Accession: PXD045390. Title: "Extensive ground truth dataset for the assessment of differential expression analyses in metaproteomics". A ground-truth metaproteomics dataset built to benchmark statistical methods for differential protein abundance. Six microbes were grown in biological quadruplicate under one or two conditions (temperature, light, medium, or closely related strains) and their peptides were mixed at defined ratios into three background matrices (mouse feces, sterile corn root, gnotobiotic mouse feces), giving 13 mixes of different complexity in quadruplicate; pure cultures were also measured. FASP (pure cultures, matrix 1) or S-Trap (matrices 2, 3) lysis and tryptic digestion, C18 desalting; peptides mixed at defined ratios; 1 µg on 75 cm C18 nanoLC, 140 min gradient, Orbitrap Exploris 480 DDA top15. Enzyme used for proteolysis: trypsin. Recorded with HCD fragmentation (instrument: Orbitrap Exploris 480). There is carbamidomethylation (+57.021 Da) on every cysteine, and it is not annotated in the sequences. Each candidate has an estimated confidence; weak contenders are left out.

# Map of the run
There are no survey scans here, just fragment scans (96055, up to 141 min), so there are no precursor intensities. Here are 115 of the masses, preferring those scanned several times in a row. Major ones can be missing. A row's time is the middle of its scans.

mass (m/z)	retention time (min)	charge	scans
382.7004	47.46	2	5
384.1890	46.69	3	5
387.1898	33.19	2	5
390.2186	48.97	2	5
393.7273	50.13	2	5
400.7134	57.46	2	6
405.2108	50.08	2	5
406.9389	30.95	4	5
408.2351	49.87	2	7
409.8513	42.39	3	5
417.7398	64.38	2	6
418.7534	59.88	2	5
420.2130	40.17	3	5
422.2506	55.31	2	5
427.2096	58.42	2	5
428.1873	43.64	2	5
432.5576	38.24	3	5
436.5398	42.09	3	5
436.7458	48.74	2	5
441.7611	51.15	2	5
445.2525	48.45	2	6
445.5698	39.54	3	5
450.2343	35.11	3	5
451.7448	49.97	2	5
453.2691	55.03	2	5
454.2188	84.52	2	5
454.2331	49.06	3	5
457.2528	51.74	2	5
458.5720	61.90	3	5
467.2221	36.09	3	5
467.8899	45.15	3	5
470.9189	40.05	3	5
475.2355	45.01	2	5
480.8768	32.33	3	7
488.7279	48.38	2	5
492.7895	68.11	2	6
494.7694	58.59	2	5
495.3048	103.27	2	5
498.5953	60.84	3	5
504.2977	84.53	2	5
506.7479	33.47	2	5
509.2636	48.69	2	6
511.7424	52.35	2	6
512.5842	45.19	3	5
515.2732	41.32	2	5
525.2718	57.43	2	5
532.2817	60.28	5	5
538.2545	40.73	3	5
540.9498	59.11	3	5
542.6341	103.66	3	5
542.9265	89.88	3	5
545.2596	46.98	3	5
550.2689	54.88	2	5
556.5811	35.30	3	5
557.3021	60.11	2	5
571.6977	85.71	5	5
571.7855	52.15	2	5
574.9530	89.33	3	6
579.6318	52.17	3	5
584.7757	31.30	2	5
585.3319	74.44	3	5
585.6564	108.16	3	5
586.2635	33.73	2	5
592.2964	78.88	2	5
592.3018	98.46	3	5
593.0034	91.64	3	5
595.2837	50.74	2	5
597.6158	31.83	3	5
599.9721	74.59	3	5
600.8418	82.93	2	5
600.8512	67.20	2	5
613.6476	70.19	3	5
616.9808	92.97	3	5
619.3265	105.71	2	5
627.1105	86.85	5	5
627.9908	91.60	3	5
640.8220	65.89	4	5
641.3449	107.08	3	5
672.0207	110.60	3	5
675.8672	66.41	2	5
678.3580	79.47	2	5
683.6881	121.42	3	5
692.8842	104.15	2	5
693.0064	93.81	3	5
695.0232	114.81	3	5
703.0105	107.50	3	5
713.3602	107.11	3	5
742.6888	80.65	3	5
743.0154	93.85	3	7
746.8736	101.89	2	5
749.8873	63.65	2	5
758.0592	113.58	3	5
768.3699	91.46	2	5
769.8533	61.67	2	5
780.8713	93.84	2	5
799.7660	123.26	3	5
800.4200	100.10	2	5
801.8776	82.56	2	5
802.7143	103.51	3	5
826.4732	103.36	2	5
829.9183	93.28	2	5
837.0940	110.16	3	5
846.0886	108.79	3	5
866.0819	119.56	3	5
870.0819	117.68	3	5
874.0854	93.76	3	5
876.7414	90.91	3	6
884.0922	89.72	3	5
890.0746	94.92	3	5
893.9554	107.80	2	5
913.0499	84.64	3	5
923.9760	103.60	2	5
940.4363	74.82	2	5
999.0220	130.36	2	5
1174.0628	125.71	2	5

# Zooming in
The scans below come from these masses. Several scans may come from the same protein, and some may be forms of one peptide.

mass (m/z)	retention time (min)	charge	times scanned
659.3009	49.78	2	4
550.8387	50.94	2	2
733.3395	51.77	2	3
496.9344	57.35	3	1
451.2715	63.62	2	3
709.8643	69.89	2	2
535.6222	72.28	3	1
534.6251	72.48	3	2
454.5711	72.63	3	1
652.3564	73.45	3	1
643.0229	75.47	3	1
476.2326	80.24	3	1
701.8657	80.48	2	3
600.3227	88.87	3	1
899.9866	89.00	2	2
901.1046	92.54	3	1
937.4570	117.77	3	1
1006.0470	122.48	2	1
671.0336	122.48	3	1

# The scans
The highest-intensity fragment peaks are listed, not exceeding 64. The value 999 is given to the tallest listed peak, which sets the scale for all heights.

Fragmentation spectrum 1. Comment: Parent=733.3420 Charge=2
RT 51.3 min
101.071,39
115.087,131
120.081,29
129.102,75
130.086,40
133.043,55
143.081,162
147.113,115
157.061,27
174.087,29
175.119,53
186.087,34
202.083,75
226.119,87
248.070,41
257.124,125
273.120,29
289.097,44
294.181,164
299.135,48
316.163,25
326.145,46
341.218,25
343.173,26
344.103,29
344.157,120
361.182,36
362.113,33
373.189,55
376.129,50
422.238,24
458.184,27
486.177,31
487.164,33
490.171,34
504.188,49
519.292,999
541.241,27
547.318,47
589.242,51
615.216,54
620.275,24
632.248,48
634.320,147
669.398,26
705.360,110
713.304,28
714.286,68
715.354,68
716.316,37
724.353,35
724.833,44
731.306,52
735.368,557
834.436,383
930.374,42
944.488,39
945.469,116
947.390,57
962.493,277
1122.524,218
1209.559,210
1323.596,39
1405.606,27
Assignments: 101.071 (imm Q), 115.087 (a2), 120.081 (imm F), 129.102 (y1-H2O), 130.086 (y1-NH3), 133.043 (imm C(cam)), 143.081 (b2), 147.113 (y1), 174.087 (int. NS-CO), 186.087 (int. AN), 202.083 (int. NS), 226.119 (int. PQ), 248.070 (int. SC), 257.124 (b3), 273.120 (int. ANS), 289.097 (int. CQ), 294.181 (y2), 316.163 (a4), 326.145 (b4-H2O), 344.103 (int. NSC-H2O), 344.157 (b4), 362.113 (int. NSC), 373.189 (int. PQF), 376.129 (int. SCQ), 422.238 (y3), 486.177 (b5-H2O), 487.164 (b5-NH3), 490.171 (int. NSCQ), 504.188 (b5), 519.292 (y4), 615.216 (b6-NH3), 632.248 (b6), 634.320 (y5), 713.304 (b7-H2O), 714.286 (b7-NH3), 724.833 (precursor-NH3++), 735.368 (y6), 834.436 (y7), 944.488 (y8-H2O), 945.469 (y8-NH3), 947.390 (b9), 962.493 (y8), 1122.524 (y9), 1209.559 (y10), 1323.596 (y11)
Call: AANSCQVTDPQFK
Certainty: confident

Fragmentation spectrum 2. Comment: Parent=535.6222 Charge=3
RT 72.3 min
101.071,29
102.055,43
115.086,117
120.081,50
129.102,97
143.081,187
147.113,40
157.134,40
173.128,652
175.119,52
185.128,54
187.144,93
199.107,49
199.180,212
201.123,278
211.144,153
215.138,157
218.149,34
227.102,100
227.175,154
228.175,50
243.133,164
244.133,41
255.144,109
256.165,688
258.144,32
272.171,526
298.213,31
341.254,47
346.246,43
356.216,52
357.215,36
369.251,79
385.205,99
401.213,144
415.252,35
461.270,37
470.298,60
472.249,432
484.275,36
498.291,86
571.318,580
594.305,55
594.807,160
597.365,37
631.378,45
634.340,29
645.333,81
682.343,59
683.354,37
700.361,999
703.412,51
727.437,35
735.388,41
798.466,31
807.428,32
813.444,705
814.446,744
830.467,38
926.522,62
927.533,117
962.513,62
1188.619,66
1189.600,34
Assignments: 101.071 (imm Q), 102.055 (imm E), 129.102 (y1-H2O), 147.113 (y1), 173.128 (a2), 201.123 (b2), 218.149 (y2), 346.246 (y3), 415.252 (b4), 461.270 (y4), 472.249 (y9-H2O++), 594.305 (y11++), 594.807 (y11++ 13C), 631.378 (y6), 813.444 (y8-NH3), 814.446 (y8-NH3 13C), 830.467 (y8)
Call: SLITPEMQAAVDKAK isolated at M+3
Certainty: likely
Not ruled out: SLITPEMQ[Deamidated]AAVDKAK isolated at M+2 (unlikely)

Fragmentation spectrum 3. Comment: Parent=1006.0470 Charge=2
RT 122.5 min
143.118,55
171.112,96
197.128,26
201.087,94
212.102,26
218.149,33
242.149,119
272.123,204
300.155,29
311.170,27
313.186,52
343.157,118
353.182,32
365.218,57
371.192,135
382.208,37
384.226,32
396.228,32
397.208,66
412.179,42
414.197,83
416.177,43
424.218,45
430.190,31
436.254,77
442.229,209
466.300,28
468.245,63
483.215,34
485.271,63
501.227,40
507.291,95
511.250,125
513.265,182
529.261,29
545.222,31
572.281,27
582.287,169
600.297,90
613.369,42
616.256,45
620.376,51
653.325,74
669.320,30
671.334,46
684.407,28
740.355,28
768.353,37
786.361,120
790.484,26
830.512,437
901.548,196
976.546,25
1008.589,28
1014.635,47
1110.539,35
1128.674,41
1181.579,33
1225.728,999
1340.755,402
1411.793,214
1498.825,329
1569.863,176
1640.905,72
Assignments: 143.118 (a2), 171.112 (b2), 201.087 (int. AE), 212.102 (int. PN), 218.149 (y2), 242.149 (b3), 272.123 (int. AEA), 300.155 (int. VAE), 353.182 (b4-H2O), 365.218 (y3), 371.192 (b4), 424.218 (b5-H2O), 436.254 (y4), 442.229 (b5), 466.300 (int. PLLAA), 485.271 (a6), 507.291 (y5), 513.265 (b6), 582.287 (b7-H2O), 600.297 (b7), 613.369 (y12++), 620.376 (y6), 653.325 (b8-H2O), 671.334 (b8), 768.353 (b9-H2O), 786.361 (b9), 830.512 (y8), 901.548 (y9), 1014.635 (y10), 1110.539 (b12), 1128.674 (y11), 1181.579 (b13), 1225.728 (y12), 1340.755 (y13), 1411.793 (y14), 1498.825 (y15), 1569.863 (y16), 1640.905 (y17)
Call: AVAEAASADPNLAPLLAAFAK
Certainty: confident

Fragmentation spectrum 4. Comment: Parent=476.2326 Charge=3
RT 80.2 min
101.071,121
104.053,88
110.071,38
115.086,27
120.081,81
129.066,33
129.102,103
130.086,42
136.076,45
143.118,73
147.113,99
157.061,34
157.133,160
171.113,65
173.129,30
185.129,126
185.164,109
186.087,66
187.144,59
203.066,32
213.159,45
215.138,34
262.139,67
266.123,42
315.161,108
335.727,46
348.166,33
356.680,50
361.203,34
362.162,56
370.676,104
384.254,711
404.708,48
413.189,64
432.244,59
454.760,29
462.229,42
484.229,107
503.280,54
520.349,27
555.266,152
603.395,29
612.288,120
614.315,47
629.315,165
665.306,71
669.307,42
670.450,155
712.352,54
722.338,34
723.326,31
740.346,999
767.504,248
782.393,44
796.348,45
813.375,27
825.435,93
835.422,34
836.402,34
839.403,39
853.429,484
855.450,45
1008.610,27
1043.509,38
Assignments: 101.071 (imm Q), 104.053 (imm M), 129.102 (y1-H2O), 130.086 (y1-NH3), 147.113 (y1), 173.129 (a2), 262.139 (y2), 361.203 (y3), 432.244 (y4), 503.280 (y5), 614.315 (y6-NH3), 665.306 (b6), 796.348 (b7)
Call: SLITPEMQAAVDK + an aluminium ion in place of three protons (+23.958 Da) (site open)
Certainty: possible

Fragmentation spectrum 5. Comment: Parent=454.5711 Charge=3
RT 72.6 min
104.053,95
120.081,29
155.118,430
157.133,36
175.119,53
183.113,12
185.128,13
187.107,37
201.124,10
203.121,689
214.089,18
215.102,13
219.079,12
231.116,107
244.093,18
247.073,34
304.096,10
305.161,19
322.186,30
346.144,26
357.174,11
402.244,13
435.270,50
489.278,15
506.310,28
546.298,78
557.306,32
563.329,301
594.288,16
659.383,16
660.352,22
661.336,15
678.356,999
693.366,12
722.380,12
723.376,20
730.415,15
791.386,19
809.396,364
Assignments: 104.053 (imm M), 175.119 (y1), 402.244 (y4), 489.278 (y5), 546.298 (y6), 659.383 (y7), 730.415 (y8)
Call: ASAAQMAAIGSGLGR isolated at M+1
Certainty: probable

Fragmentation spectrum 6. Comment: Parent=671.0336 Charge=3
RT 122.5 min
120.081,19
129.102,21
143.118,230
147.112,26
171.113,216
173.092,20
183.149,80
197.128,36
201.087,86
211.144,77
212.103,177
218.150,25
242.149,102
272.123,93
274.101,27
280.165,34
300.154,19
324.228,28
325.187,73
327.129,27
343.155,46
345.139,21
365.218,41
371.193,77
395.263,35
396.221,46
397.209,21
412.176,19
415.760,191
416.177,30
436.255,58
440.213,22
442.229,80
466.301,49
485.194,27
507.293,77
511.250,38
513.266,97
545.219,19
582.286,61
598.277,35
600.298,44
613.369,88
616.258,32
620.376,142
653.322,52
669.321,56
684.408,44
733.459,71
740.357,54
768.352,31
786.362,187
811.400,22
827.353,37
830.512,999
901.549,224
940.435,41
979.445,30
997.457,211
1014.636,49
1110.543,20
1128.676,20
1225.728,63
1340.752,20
The same neutral mass as scan 3, in a different charge state and at about the same time. Shared peaks include scan 3's y6, y8, y9, y10, y11, y12, y12++ and y13.
Assignments: 120.081 (imm F), 129.102 (y1-H2O), 143.118 (a2), 147.112 (y1), 171.113 (b2), 173.092 (int. AE-CO), 183.149 (int. PL-CO), 201.087 (int. AE), 211.144 (int. PL), 212.103 (int. PN), 218.150 (y2), 242.149 (b3), 272.123 (int. AEA), 274.101 (int. SAD), 300.154 (int. VAE), 324.228 (int. PLL), 325.187 (int. PNL), 327.129 (int. DPN), 345.139 (int. ASAD), 365.218 (y3), 371.193 (b4), 395.263 (int. LAPL), 396.221 (int. PNLA), 415.760 (y8++), 436.255 (y4), 440.213 (int. DPNL), 442.229 (b5), 466.301 (int. PLLAA), 507.293 (y5), 513.266 (b6), 582.286 (b7-H2O), 600.298 (b7), 613.369 (y12++), 620.376 (y6), 653.322 (b8-H2O), 733.459 (y7), 768.352 (b9-H2O), 786.362 (b9), 830.512 (y8), 901.549 (y9), 979.445 (b11-H2O), 997.457 (b11), 1014.636 (y10), 1110.543 (b12), 1128.676 (y11), 1225.728 (y12), 1340.752 (y13)
Call: AVAEAASADPNLAPLLAAFAK
Certainty: confident

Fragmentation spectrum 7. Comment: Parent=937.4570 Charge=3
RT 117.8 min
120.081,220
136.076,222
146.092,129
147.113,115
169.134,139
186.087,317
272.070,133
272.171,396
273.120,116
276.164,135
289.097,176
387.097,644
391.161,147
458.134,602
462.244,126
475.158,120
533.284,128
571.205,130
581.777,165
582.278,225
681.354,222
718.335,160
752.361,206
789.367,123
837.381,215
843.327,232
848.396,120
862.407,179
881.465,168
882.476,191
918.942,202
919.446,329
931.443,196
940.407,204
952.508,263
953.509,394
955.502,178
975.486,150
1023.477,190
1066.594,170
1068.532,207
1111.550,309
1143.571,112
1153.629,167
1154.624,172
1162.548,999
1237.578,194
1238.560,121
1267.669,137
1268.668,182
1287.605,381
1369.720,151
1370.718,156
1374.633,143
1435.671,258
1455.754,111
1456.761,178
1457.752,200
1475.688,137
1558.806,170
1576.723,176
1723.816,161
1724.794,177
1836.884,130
Assignments: no ion series assigned
Call: unidentified

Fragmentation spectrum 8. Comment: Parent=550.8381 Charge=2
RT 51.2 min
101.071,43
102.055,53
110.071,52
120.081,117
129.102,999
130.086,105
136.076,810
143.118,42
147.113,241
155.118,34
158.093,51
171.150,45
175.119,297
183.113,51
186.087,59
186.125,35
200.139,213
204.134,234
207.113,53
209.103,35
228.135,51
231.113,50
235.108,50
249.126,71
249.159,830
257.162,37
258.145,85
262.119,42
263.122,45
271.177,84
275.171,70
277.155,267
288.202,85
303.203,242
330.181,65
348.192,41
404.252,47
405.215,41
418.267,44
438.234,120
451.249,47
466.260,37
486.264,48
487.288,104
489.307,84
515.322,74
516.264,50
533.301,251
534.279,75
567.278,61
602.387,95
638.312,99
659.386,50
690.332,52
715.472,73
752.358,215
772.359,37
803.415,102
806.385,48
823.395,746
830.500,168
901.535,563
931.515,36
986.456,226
Assignments: 129.102 (y1-H2O), 130.086 (y1-NH3), 147.113 (y1), 183.113 (b2-NH3), 200.139 (b2), 271.177 (b3), 418.267 (y4), 489.307 (y5), 515.322 (y10++), 602.387 (y6), 715.472 (y7), 830.500 (y8), 901.535 (y9)
Call: AKADIIAGTIK
Certainty: confident

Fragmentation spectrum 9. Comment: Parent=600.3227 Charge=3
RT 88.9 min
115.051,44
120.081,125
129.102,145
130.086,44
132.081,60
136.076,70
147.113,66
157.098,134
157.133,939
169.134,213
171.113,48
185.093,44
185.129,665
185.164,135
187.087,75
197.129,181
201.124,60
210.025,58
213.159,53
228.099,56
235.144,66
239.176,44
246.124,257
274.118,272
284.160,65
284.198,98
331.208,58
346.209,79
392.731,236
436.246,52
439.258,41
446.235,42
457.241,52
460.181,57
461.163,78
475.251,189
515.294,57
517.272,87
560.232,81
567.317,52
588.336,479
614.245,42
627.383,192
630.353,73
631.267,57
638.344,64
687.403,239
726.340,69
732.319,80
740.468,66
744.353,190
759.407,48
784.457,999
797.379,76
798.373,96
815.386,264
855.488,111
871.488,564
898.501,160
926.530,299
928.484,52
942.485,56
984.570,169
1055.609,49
Assignments: 129.102 (y1-H2O), 130.086 (y1-NH3), 147.113 (y1), 157.098 (int. VG), 157.133 (a2), 169.134 (int. PV-CO), 185.093 (int. SP), 185.129 (b2), 197.129 (int. PV), 201.124 (y2-NH3), 284.160 (int. SPV), 284.198 (b3), 346.209 (y3), 392.731 (y7++), 436.246 (y8++), 439.258 (int. PVIE), 457.241 (y4-H2O), 475.251 (y4), 567.317 (int. PVIEQ), 588.336 (y5), 687.403 (y6), 726.340 (b8-H2O), 744.353 (b8), 784.457 (y7), 797.379 (b9-H2O), 815.386 (b9), 871.488 (y8), 984.570 (y9), 1055.609 (y10)
Call: ALVGSSNDALSPVIEQAK
Certainty: confident
Likely co-fragmented peptide: VIDEKEVEVEIADGVR (3+, m/z 600.65): 213.159 (b2), 331.208 (y3), 446.235 (y4), 517.272 (y5), 630.353 (y6), 942.485 (b8)

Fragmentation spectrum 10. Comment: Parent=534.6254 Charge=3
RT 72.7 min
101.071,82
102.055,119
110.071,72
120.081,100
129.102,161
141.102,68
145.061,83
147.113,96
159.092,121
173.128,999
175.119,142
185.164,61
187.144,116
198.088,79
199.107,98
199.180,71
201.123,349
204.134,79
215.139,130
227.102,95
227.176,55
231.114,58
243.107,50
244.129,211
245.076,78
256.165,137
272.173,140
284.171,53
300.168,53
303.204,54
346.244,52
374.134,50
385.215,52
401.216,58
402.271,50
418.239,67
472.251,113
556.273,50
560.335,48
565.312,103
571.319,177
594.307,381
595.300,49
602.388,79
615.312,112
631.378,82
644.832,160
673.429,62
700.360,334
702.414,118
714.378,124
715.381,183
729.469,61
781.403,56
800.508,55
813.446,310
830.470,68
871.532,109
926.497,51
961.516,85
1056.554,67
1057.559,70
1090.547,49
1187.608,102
Assignments: 101.071 (imm Q), 102.055 (imm E), 129.102 (y1-H2O), 147.113 (y1), 173.128 (a2), 201.123 (b2), 346.244 (y3), 472.251 (y9-H2O++), 560.335 (y5), 594.307 (y11++), 631.378 (y6), 644.832 (y12++), 702.414 (y7), 813.446 (y8-NH3), 830.470 (y8), 961.516 (y9), 1090.547 (y10), 1187.608 (y11)
Call: SLITPEMQAAVDKAK
Certainty: confident
Likely co-fragmented peptide: AAILEVAEPR (2+, m/z 534.80): 175.119 (y1), 256.165 (b3), 272.173 (y2), 401.216 (y3), 571.319 (y5), 700.360 (y6)

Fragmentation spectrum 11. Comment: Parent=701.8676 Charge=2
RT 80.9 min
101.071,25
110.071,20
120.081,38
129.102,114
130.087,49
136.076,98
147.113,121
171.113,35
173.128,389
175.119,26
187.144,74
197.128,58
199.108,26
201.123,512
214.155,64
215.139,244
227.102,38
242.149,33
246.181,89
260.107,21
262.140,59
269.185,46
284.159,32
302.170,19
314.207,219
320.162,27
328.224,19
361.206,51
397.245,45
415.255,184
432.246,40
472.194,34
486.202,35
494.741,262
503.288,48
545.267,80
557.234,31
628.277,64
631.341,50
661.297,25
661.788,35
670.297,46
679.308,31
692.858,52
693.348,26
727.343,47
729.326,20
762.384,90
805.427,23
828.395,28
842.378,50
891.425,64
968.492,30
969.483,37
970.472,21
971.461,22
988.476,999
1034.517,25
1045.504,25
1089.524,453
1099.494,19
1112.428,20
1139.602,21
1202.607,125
Compared with scan 10, this peptide measures about 199.13 Da lighter. Shared peaks include that scan's b2 and y1. Shifted by that mass: scan 10's y5 to 361.206 (y3 here), y6 to 432.246 (y4 here), y7 to 503.288 (y5 here), y8 to 631.341 (y6 here), y9 to 762.384 (y7 here).
Assignments: 101.071 (imm Q), 129.102 (y1-H2O), 130.087 (y1-NH3), 147.113 (y1), 171.113 (int. AV), 173.128 (a2), 187.144 (int. IT-CO), 197.128 (int. IT-H2O), 199.108 (int. TP), 201.123 (b2), 215.139 (int. IT), 227.102 (int. PE), 242.149 (int. AAV), 260.107 (int. MQ), 262.140 (y2), 314.207 (b3), 328.224 (int. LIT), 361.206 (y3), 397.245 (b4-H2O), 415.255 (b4), 432.246 (y4), 486.202 (int. PEMQ), 494.741 (y9++), 503.288 (y5), 545.267 (y10++), 628.277 (int. PEMQAA), 631.341 (y6), 692.858 (precursor-H2O++), 693.348 (precursor-NH3++), 762.384 (y7), 891.425 (y8), 970.472 (y9-H2O), 988.476 (y9), 1089.524 (y10), 1202.607 (y11)
Call: SLITPEMQAAVDK
Certainty: confident

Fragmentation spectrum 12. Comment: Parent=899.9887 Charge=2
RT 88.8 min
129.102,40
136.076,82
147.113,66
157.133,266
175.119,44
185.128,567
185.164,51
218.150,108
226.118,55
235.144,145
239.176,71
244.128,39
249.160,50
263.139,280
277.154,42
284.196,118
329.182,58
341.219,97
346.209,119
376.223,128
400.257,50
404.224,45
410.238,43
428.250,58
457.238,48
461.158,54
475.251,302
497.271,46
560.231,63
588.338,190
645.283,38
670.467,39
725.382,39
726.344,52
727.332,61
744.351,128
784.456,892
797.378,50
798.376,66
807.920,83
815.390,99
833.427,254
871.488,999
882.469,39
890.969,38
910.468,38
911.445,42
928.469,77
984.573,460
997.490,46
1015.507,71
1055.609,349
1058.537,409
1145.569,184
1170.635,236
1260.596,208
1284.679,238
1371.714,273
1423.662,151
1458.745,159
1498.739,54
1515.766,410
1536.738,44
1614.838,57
The same neutral mass as scan 9, at another charge and at about the same time. The peaks in common include that scan's y1, y3, y4, y5, y7, y8, y9 and y10.
Assignments: 129.102 (y1-H2O), 147.113 (y1), 157.133 (a2), 185.128 (b2), 218.150 (y2), 226.118 (int. VGS-H2O), 244.128 (int. VGS), 284.196 (b3), 329.182 (y3-NH3), 341.219 (b4), 346.209 (y3), 400.257 (a5), 410.238 (b5-H2O), 428.250 (b5), 457.238 (y4-H2O), 475.251 (y4), 497.271 (b6-H2O), 588.338 (y5), 726.344 (b8-H2O), 727.332 (b8-NH3), 744.351 (b8), 784.456 (y7), 797.378 (b9-H2O), 807.920 (y16++), 815.390 (b9), 871.488 (y8), 890.969 (precursor-H2O++), 910.468 (b10-H2O), 911.445 (b10-NH3), 928.469 (b10), 984.573 (y9), 997.490 (b11-H2O), 1015.507 (b11), 1055.609 (y10), 1170.635 (y11), 1284.679 (y12), 1371.714 (y13), 1458.745 (y14), 1498.739 (y15-NH3), 1515.766 (y15), 1614.838 (y16)
Call: ALVGSSNDALSPVIEQAK
Certainty: probable

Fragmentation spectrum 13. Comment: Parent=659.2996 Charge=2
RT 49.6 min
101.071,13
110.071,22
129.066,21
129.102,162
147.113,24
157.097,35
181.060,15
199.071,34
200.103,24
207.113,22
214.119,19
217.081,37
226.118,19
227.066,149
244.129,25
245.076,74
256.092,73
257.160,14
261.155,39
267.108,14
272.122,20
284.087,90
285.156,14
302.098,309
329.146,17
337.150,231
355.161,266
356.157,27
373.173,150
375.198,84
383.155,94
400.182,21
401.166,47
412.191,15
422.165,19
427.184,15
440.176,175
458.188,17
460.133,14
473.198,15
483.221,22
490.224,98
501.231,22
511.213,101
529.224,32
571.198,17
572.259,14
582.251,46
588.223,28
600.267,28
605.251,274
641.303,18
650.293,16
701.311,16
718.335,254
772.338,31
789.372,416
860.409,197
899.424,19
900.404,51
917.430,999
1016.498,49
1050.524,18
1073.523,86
Assignments: 101.071 (int. GA-CO), 129.066 (int. GA), 129.102 (y1-H2O), 147.113 (y1), 157.097 (int. GV), 200.103 (int. GAA), 214.119 (int. GVG), 217.081 (a2), 227.066 (b2-H2O), 244.129 (y2-NH3), 245.076 (b2), 261.155 (y2), 272.122 (int. DGV), 284.087 (b3-H2O), 285.156 (int. GVGA), 302.098 (b3), 329.146 (int. DGVG), 373.173 (a4), 375.198 (y3), 383.155 (b4-H2O), 401.166 (b4), 440.176 (b5-H2O), 458.188 (b5), 473.198 (y4-NH3), 490.224 (y4), 501.231 (a6), 511.213 (b6-H2O), 529.224 (b6), 582.251 (b7-H2O), 588.223 (y5-NH3), 600.267 (b7), 605.251 (y5), 650.293 (precursor-H2O++), 701.311 (y6-NH3), 718.335 (y6), 772.338 (y7-NH3), 789.372 (y7), 860.409 (y8), 899.424 (y9-H2O), 900.404 (y9-NH3), 917.430 (y9), 1016.498 (y10), 1073.523 (y11)
Call: EDGVGAAIDDNNK
Certainty: confident

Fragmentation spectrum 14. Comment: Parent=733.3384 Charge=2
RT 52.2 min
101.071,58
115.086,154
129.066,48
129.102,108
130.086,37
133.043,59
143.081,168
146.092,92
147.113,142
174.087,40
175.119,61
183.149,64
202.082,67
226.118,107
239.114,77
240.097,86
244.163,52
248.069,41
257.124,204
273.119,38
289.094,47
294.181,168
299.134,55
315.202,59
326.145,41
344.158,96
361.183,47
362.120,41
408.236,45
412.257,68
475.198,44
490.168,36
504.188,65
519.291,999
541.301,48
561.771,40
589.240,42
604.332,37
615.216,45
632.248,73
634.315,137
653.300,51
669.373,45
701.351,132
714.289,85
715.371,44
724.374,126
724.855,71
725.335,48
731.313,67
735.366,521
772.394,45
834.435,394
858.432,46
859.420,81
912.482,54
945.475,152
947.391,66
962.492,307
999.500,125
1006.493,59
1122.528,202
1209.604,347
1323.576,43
The same precursor as scan 1. Recurring here: scan 1's y1, y2, y4, y5, y6, y7, y8 and y9.
Assignments: 101.071 (imm Q), 115.086 (a2), 129.102 (y1-H2O), 130.086 (y1-NH3), 133.043 (imm C(cam)), 143.081 (b2), 147.113 (y1), 174.087 (int. NS-CO), 202.082 (int. NS), 226.118 (int. PQ), 239.114 (b3-H2O), 240.097 (b3-NH3), 248.069 (int. SC), 257.124 (b3), 273.119 (int. ANS), 289.094 (int. CQ), 294.181 (y2), 326.145 (b4-H2O), 344.158 (b4), 475.198 (int. SCQV), 490.168 (int. NSCQ), 504.188 (b5), 519.291 (y4), 561.771 (y9++), 615.216 (b6-NH3), 632.248 (b6), 634.315 (y5), 653.300 (y11-H2O++), 714.289 (b7-NH3), 731.313 (b7), 735.366 (y6), 834.435 (y7), 945.475 (y8-NH3), 947.391 (b9), 962.492 (y8), 1122.528 (y9)
Call: AANSCQVTDPQFK
Certainty: confident

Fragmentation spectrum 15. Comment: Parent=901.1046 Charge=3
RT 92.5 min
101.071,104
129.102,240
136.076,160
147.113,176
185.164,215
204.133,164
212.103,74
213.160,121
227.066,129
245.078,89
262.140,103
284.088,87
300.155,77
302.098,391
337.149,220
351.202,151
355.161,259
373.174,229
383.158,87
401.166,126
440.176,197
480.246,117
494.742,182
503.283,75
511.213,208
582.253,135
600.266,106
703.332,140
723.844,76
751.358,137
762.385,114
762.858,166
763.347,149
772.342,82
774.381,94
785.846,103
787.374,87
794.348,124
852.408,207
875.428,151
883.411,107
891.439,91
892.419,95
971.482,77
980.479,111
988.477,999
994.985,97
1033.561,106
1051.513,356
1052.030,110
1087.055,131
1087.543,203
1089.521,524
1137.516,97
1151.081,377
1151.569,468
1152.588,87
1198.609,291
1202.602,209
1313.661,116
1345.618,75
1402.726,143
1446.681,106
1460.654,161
Compared with scan 11, the neutral mass is about 1298.57 Da heavier. Shared peaks include scan 11's y2, y5, y7, y8, y9, y9++, y10 and y11.
Assignments: 101.071 (imm Q), 129.102 (y1-H2O), 147.113 (y1), 227.066 (b2-H2O), 245.078 (b2), 262.140 (y2), 284.088 (b3-H2O), 300.155 (int. AID), 302.098 (b3), 373.174 (y7-NH3++), 383.158 (b4-H2O), 401.166 (b4), 440.176 (b5-H2O), 494.742 (y9++), 503.283 (y5), 511.213 (b6-H2O), 582.253 (b7-H2O), 600.266 (b7), 762.385 (y7), 891.439 (y8), 988.477 (y9), 994.985 (y18++), 1051.513 (y19++), 1087.055 (y20++), 1089.521 (y10), 1151.081 (y22++), 1202.602 (y11), 1402.726 (y13)
Call: EDGVGAAIDDNNKSLITPEMQAAVDK
Certainty: confident

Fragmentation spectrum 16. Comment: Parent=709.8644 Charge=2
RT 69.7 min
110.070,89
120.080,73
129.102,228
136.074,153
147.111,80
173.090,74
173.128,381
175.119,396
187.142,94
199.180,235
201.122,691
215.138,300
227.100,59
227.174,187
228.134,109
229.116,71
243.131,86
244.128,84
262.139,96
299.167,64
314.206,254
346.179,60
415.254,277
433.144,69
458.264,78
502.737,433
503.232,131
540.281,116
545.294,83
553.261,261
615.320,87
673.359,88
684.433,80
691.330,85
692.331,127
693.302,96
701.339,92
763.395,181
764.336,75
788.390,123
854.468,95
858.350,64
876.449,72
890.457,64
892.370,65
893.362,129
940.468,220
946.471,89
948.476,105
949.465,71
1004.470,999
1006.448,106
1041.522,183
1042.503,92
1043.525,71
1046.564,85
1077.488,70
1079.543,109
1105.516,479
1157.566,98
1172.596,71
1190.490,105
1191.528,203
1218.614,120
Against scan 11, this peptide measures about 15.99 Da heavier. Shared peaks include that scan's b2, b3, b4, y1 and y2. Moved by the same mass, divided by the ion's charge: that scan's y9 to 1004.470, y9++ to 502.737, y10 to 1105.516, y10++ to 553.261.
Assignments: 129.102 (y1-H2O), 147.111 (y1), 173.128 (a2), 187.142 (int. IT-CO), 199.180 (int. LI-CO), 201.122 (b2), 215.138 (int. IT), 227.100 (int. PE), 227.174 (int. LI), 244.128 (y2-H2O), 262.139 (y2), 314.206 (b3), 415.254 (b4), 502.737 (y9++), 553.261 (y10++), 788.390 (b7), 940.468 (y9-CH4SO), 1004.470 (y9), 1041.522 (y10-CH4SO), 1105.516 (y10)
Call: SLITPEM[Oxidation]QAAVDK
Certainty: confident

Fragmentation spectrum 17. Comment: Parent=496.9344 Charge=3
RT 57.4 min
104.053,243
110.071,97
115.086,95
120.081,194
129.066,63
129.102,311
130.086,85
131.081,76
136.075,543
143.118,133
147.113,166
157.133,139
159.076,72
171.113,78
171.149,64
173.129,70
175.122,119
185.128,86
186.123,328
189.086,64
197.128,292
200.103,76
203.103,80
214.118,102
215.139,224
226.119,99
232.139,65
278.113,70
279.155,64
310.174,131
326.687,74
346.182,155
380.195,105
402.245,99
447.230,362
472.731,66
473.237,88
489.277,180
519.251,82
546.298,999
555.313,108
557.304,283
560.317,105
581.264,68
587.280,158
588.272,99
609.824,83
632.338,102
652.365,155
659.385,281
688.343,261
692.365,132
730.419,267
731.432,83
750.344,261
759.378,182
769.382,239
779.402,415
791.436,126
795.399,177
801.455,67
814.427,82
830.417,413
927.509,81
Assignments: 104.053 (imm M), 232.139 (y2), 279.155 (b6++), 380.195 (b8++), 402.245 (y4), 489.277 (y5), 546.298 (y6), 557.304 (b6), 659.385 (y7), 688.343 (b7), 730.419 (y8), 759.378 (b8), 801.455 (y9), 830.417 (b9)
Call: KASAAQMAAIGSGLGR
Certainty: confident
Likely co-fragmented peptide: SETTKPVALITGGGR (3+, m/z 496.28): 346.182 (y4), 447.230 (y5), 560.317 (y6), 814.427 (b8), 927.509 (b9)

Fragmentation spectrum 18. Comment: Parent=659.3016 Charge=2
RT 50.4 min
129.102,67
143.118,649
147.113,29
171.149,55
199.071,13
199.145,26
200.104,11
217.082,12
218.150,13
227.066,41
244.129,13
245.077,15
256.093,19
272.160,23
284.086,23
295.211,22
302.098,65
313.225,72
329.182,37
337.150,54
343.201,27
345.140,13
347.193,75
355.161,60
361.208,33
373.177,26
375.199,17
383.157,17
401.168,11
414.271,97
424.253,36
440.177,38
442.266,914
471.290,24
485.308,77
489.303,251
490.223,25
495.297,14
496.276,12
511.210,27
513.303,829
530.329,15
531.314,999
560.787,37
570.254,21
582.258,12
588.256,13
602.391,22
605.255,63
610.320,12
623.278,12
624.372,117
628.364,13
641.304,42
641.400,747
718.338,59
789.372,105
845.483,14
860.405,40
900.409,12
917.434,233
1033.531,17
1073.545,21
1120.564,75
The same precursor as scan 13. Recurring here: scan 13's y1, y3, y4, y5, y6, y7, y8 and y9.
Assignments: 129.102 (y1-H2O), 147.113 (y1), 217.082 (a2), 227.066 (b2-H2O), 244.129 (y2-NH3), 245.077 (b2), 284.086 (b3-H2O), 302.098 (b3), 375.199 (y3), 383.157 (b4-H2O), 401.168 (b4), 440.177 (b5-H2O), 490.223 (y4), 511.210 (b6-H2O), 582.258 (b7-H2O), 605.255 (y5), 718.338 (y6), 789.372 (y7), 860.405 (y8), 900.409 (y9-NH3), 917.434 (y9)
Call: EDGVGAAIDDNNK
Certainty: probable
Likely co-fragmented peptide: VVSGMENVDKIK (2+, m/z 659.86): 199.145 (b2), 343.201 (b4), 602.391 (y5), 1033.531 (y9), 1120.564 (y10)

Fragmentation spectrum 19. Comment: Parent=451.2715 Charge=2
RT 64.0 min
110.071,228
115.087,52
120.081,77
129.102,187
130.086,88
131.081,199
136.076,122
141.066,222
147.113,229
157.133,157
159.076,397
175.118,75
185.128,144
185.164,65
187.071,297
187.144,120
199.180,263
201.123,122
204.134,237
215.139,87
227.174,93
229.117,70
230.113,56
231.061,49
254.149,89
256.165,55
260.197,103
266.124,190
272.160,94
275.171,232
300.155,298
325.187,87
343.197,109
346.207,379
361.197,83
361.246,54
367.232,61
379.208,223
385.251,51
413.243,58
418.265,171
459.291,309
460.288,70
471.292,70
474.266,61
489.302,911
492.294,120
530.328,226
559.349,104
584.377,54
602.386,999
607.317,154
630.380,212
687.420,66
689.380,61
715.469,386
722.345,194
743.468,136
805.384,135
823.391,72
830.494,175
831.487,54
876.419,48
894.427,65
Against scan 8, this peptide measures about 199.13 Da lighter. Shared peaks include that scan's y1, y4, y5, y6, y7 and y8.
Assignments: 129.102 (y1-H2O), 130.086 (y1-NH3), 147.113 (y1), 157.133 (int. IA-CO), 159.076 (a2), 185.128 (int. IA), 187.071 (b2), 187.144 (int. TI-CO), 199.180 (int. II-CO), 201.123 (y4-NH3++), 215.139 (int. TI), 227.174 (int. II), 229.117 (int. DI), 230.113 (int. AGT), 260.197 (y2), 272.160 (a3), 300.155 (b3), 343.197 (int. IAGT), 361.246 (y3), 413.243 (b4), 418.265 (y4), 471.292 (y5-H2O), 489.302 (y5), 584.377 (y6-H2O), 602.386 (y6), 715.469 (y7), 830.494 (y8)
Call: ADIIAGTIK
Certainty: confident
Likely co-fragmented peptide: HQLLDDTALAAGK (3+, m/z 451.58): 204.134 (y2), 266.124 (b2), 275.171 (y3), 346.207 (y4), 379.208 (b3), 459.291 (y5), 492.294 (b4), 530.328 (y6), 607.317 (b5), 722.345 (b6), 823.391 (b7), 894.427 (b8)

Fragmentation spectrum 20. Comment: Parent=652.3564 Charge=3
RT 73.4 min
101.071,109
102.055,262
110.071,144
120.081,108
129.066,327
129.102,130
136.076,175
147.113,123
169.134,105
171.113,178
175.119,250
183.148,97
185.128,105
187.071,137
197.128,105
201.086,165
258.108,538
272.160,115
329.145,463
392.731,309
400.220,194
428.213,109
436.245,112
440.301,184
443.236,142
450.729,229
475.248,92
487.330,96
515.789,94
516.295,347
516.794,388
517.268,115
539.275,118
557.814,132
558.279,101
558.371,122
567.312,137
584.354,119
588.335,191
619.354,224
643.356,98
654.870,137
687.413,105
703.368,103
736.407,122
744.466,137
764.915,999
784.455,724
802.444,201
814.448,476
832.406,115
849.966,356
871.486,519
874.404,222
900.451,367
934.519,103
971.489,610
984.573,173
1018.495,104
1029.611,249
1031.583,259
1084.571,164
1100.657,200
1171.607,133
Relative to scan 12, this peptide measures about 156.08 Da heavier. Recurring here: scan 12's y1, y4, y5, y7, y8 and y9. Moved by the same mass: that scan's b8 to 900.451 (b9 here), b9 to 971.489 (b10 here), b10 to 1084.571 (b11 here), b11 to 1171.607 (b12 here).
Assignments: 101.071 (imm Q), 102.055 (imm E), 129.102 (y1-H2O), 147.113 (y1), 272.160 (int. ALS), 329.145 (int. EQA), 392.731 (y7++), 436.245 (y8++), 440.301 (b4), 450.729 (b9++), 475.248 (y4), 567.312 (int. PVIEQ), 584.354 (b6), 588.335 (y5), 784.455 (y7), 871.486 (y8), 900.451 (b9), 971.489 (b10), 984.573 (y9), 1084.571 (b11), 1171.607 (b12)
Call: RALVGSSNDALSPVIEQAK
Certainty: confident

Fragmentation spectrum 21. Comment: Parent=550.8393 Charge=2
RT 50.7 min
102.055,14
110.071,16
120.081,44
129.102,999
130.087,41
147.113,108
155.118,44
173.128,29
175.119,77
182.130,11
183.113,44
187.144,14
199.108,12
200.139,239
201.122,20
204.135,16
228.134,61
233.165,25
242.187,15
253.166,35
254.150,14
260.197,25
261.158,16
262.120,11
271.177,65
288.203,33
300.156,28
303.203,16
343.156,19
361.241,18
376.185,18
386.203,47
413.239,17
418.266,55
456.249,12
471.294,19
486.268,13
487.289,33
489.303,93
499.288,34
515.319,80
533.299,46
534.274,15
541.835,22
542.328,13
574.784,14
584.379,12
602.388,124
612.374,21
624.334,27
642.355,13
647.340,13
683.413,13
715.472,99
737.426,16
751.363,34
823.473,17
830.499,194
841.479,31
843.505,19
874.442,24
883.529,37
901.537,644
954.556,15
The same precursor as scan 8 and at about the same time. Recurring here: that scan's y1, y4, y5, y6, y7, y8, y9 and y10++.
Assignments: 129.102 (y1-H2O), 130.087 (y1-NH3), 147.113 (y1), 182.130 (b2-H2O), 183.113 (b2-NH3), 200.139 (b2), 242.187 (y2-H2O), 253.166 (b3-H2O), 254.150 (b3-NH3), 260.197 (y2), 271.177 (b3), 300.156 (int. ADI), 361.241 (y3), 386.203 (b4), 413.239 (int. ADII), 418.266 (y4), 471.294 (y5-H2O), 489.303 (y5), 499.288 (b5), 515.319 (y10++), 541.835 (precursor-H2O++), 542.328 (precursor-NH3++), 584.379 (y6-H2O), 602.388 (y6), 612.374 (b6), 683.413 (b7), 715.472 (y7), 823.473 (b9-H2O), 830.499 (y8), 841.479 (b9), 883.529 (y9-H2O), 901.537 (y9), 954.556 (b10)
Call: AKADIIAGTIK
Certainty: confident

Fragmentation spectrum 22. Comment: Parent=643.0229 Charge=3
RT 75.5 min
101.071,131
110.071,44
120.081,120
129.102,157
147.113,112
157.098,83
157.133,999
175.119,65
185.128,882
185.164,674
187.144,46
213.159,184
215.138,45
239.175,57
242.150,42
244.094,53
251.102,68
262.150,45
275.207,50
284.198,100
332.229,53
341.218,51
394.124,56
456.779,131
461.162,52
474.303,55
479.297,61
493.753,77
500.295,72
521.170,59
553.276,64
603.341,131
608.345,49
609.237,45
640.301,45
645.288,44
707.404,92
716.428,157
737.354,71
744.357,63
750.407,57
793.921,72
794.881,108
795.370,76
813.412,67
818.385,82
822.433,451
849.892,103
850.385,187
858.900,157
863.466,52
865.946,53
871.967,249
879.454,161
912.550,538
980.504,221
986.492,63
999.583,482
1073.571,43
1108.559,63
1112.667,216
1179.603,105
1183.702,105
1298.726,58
Against scan 12, this peptide measures about 128.08 Da heavier. The peaks in common include that scan's b2, b3, b4, b8 and y1. Shifted by that mass: scan 12's y3 to 474.303 (y4 here), y4 to 603.341 (y5 here), y5 to 716.428 (y6 here), y7 to 912.550 (y8 here), y8 to 999.583 (y9 here).
Assignments: 101.071 (imm Q), 129.102 (y1-H2O), 147.113 (y1), 157.098 (int. VG), 157.133 (a2), 185.128 (b2), 275.207 (y2), 284.198 (b3), 341.218 (b4), 456.779 (y8++), 474.303 (y4), 500.295 (y9++), 603.341 (y5), 716.428 (y6), 744.357 (b8), 750.407 (y14++), 793.921 (y15++), 822.433 (y16++), 871.967 (y17++), 912.550 (y8), 999.583 (y9), 1112.667 (y10), 1183.702 (y11), 1298.726 (y12)
Call: ALVGSSNDALSPVIEQAKK
Certainty: confident
Likely co-fragmented peptide: VIQDFM[Oxidation]AQTGDVEFGKK (3+, m/z 643.65): 213.159 (b2), 332.229 (y3), 479.297 (y4), 707.404 (y6), 879.454 (y8), 980.504 (y9), 1108.559 (y10), 1179.603 (y11)

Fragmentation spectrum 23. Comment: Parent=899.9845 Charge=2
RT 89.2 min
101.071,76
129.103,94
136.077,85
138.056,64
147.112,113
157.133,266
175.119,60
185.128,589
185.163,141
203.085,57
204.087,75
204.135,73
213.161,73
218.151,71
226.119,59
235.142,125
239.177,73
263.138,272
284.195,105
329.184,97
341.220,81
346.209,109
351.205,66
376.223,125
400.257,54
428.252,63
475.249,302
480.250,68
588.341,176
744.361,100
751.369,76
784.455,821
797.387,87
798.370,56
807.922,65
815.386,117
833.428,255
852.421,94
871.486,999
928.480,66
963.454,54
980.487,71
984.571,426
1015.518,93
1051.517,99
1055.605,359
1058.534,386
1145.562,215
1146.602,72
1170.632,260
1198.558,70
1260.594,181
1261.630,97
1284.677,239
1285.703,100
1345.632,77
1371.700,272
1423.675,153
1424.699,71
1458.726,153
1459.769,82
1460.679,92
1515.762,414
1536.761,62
The same neutral mass as scan 9, in a different charge state and at about the same time. The peaks in common include scan 9's y1, y3, y4, y5, y7, y8, y9 and y10.
Assignments: 101.071 (imm Q), 129.103 (y1-H2O), 147.112 (y1), 157.133 (a2), 185.128 (b2), 185.163 (int. LV-CO), 213.161 (int. LV), 218.151 (y2), 284.195 (b3), 329.184 (y3-NH3), 341.220 (b4), 346.209 (y3), 400.257 (a5), 428.252 (b5), 475.249 (y4), 588.341 (y5), 744.361 (b8), 784.455 (y7), 797.387 (b9-H2O), 798.370 (b9-NH3), 807.922 (y16++), 815.386 (b9), 871.486 (y8), 928.480 (b10), 984.571 (y9), 1015.518 (b11), 1055.605 (y10), 1170.632 (y11), 1284.677 (y12), 1371.700 (y13), 1458.726 (y14), 1515.762 (y15)
Call: ALVGSSNDALSPVIEQAK
Certainty: confident

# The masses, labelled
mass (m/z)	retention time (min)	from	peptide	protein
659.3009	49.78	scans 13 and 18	EDGVGAAIDDNNK	Outer membrane basic lipo-protein (Q1MMW7)
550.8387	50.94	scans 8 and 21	AKADIIAGTIK	Outer membrane basic lipo-protein (Q1MMW7)
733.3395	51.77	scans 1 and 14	AANSCQVTDPQFK	pssO
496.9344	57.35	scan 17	KASAAQMAAIGSGLGR	pssO
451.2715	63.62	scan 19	ADIIAGTIK	Outer membrane basic lipo-protein (Q1MMW7)
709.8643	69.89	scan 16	SLITPEM[Oxidation]QAAVDK	Outer membrane basic lipo-protein (Q1MMW7)
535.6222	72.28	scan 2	SLITPEMQAAVDKAK isolated at M+3 (uncertain)	Outer membrane basic lipo-protein (Q1MMW7)
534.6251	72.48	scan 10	SLITPEMQAAVDKAK	Outer membrane basic lipo-protein (Q1MMW7)
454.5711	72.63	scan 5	ASAAQMAAIGSGLGR isolated at M+1	pssO
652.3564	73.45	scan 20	RALVGSSNDALSPVIEQAK	pssO
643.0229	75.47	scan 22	ALVGSSNDALSPVIEQAKK	pssO
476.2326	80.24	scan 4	SLITPEMQAAVDK and an aluminium ion in place of three protons (+23.958 Da), position not fixed by the fragments (only a guess)	Outer membrane basic lipo-protein (Q1MMW7), if the peptide is right
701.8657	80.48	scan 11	SLITPEMQAAVDK	Outer membrane basic lipo-protein (Q1MMW7)
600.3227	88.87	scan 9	ALVGSSNDALSPVIEQAK	pssO
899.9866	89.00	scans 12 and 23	ALVGSSNDALSPVIEQAK	pssO
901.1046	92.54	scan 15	EDGVGAAIDDNNKSLITPEMQAAVDK	Outer membrane basic lipo-protein (Q1MMW7)
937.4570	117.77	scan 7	no label	-
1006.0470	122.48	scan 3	AVAEAASADPNLAPLLAAFAK	pssO
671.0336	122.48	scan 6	AVAEAASADPNLAPLLAAFAK	pssO

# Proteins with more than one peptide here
- Scans 1, 3, 5, 6, 9, 12, 14, 17, 20, 22 and 23: 7 peptides of Polysaccharide transport outer membrane protein (pssO, Q1MD27, Rhizobium johnstonii). These scans cover residues 69-116 and 122-142 of its 237 residues.
- Scans 2, 8, 10, 11, 13, 15, 16, 18, 19 and 21: 6 peptides of Outer membrane basic lipo-protein (RL0196, Q1MMW7, Rhizobium johnstonii). These scans cover residues 282-318 of its 330 residues. Scan 4 may belong here too.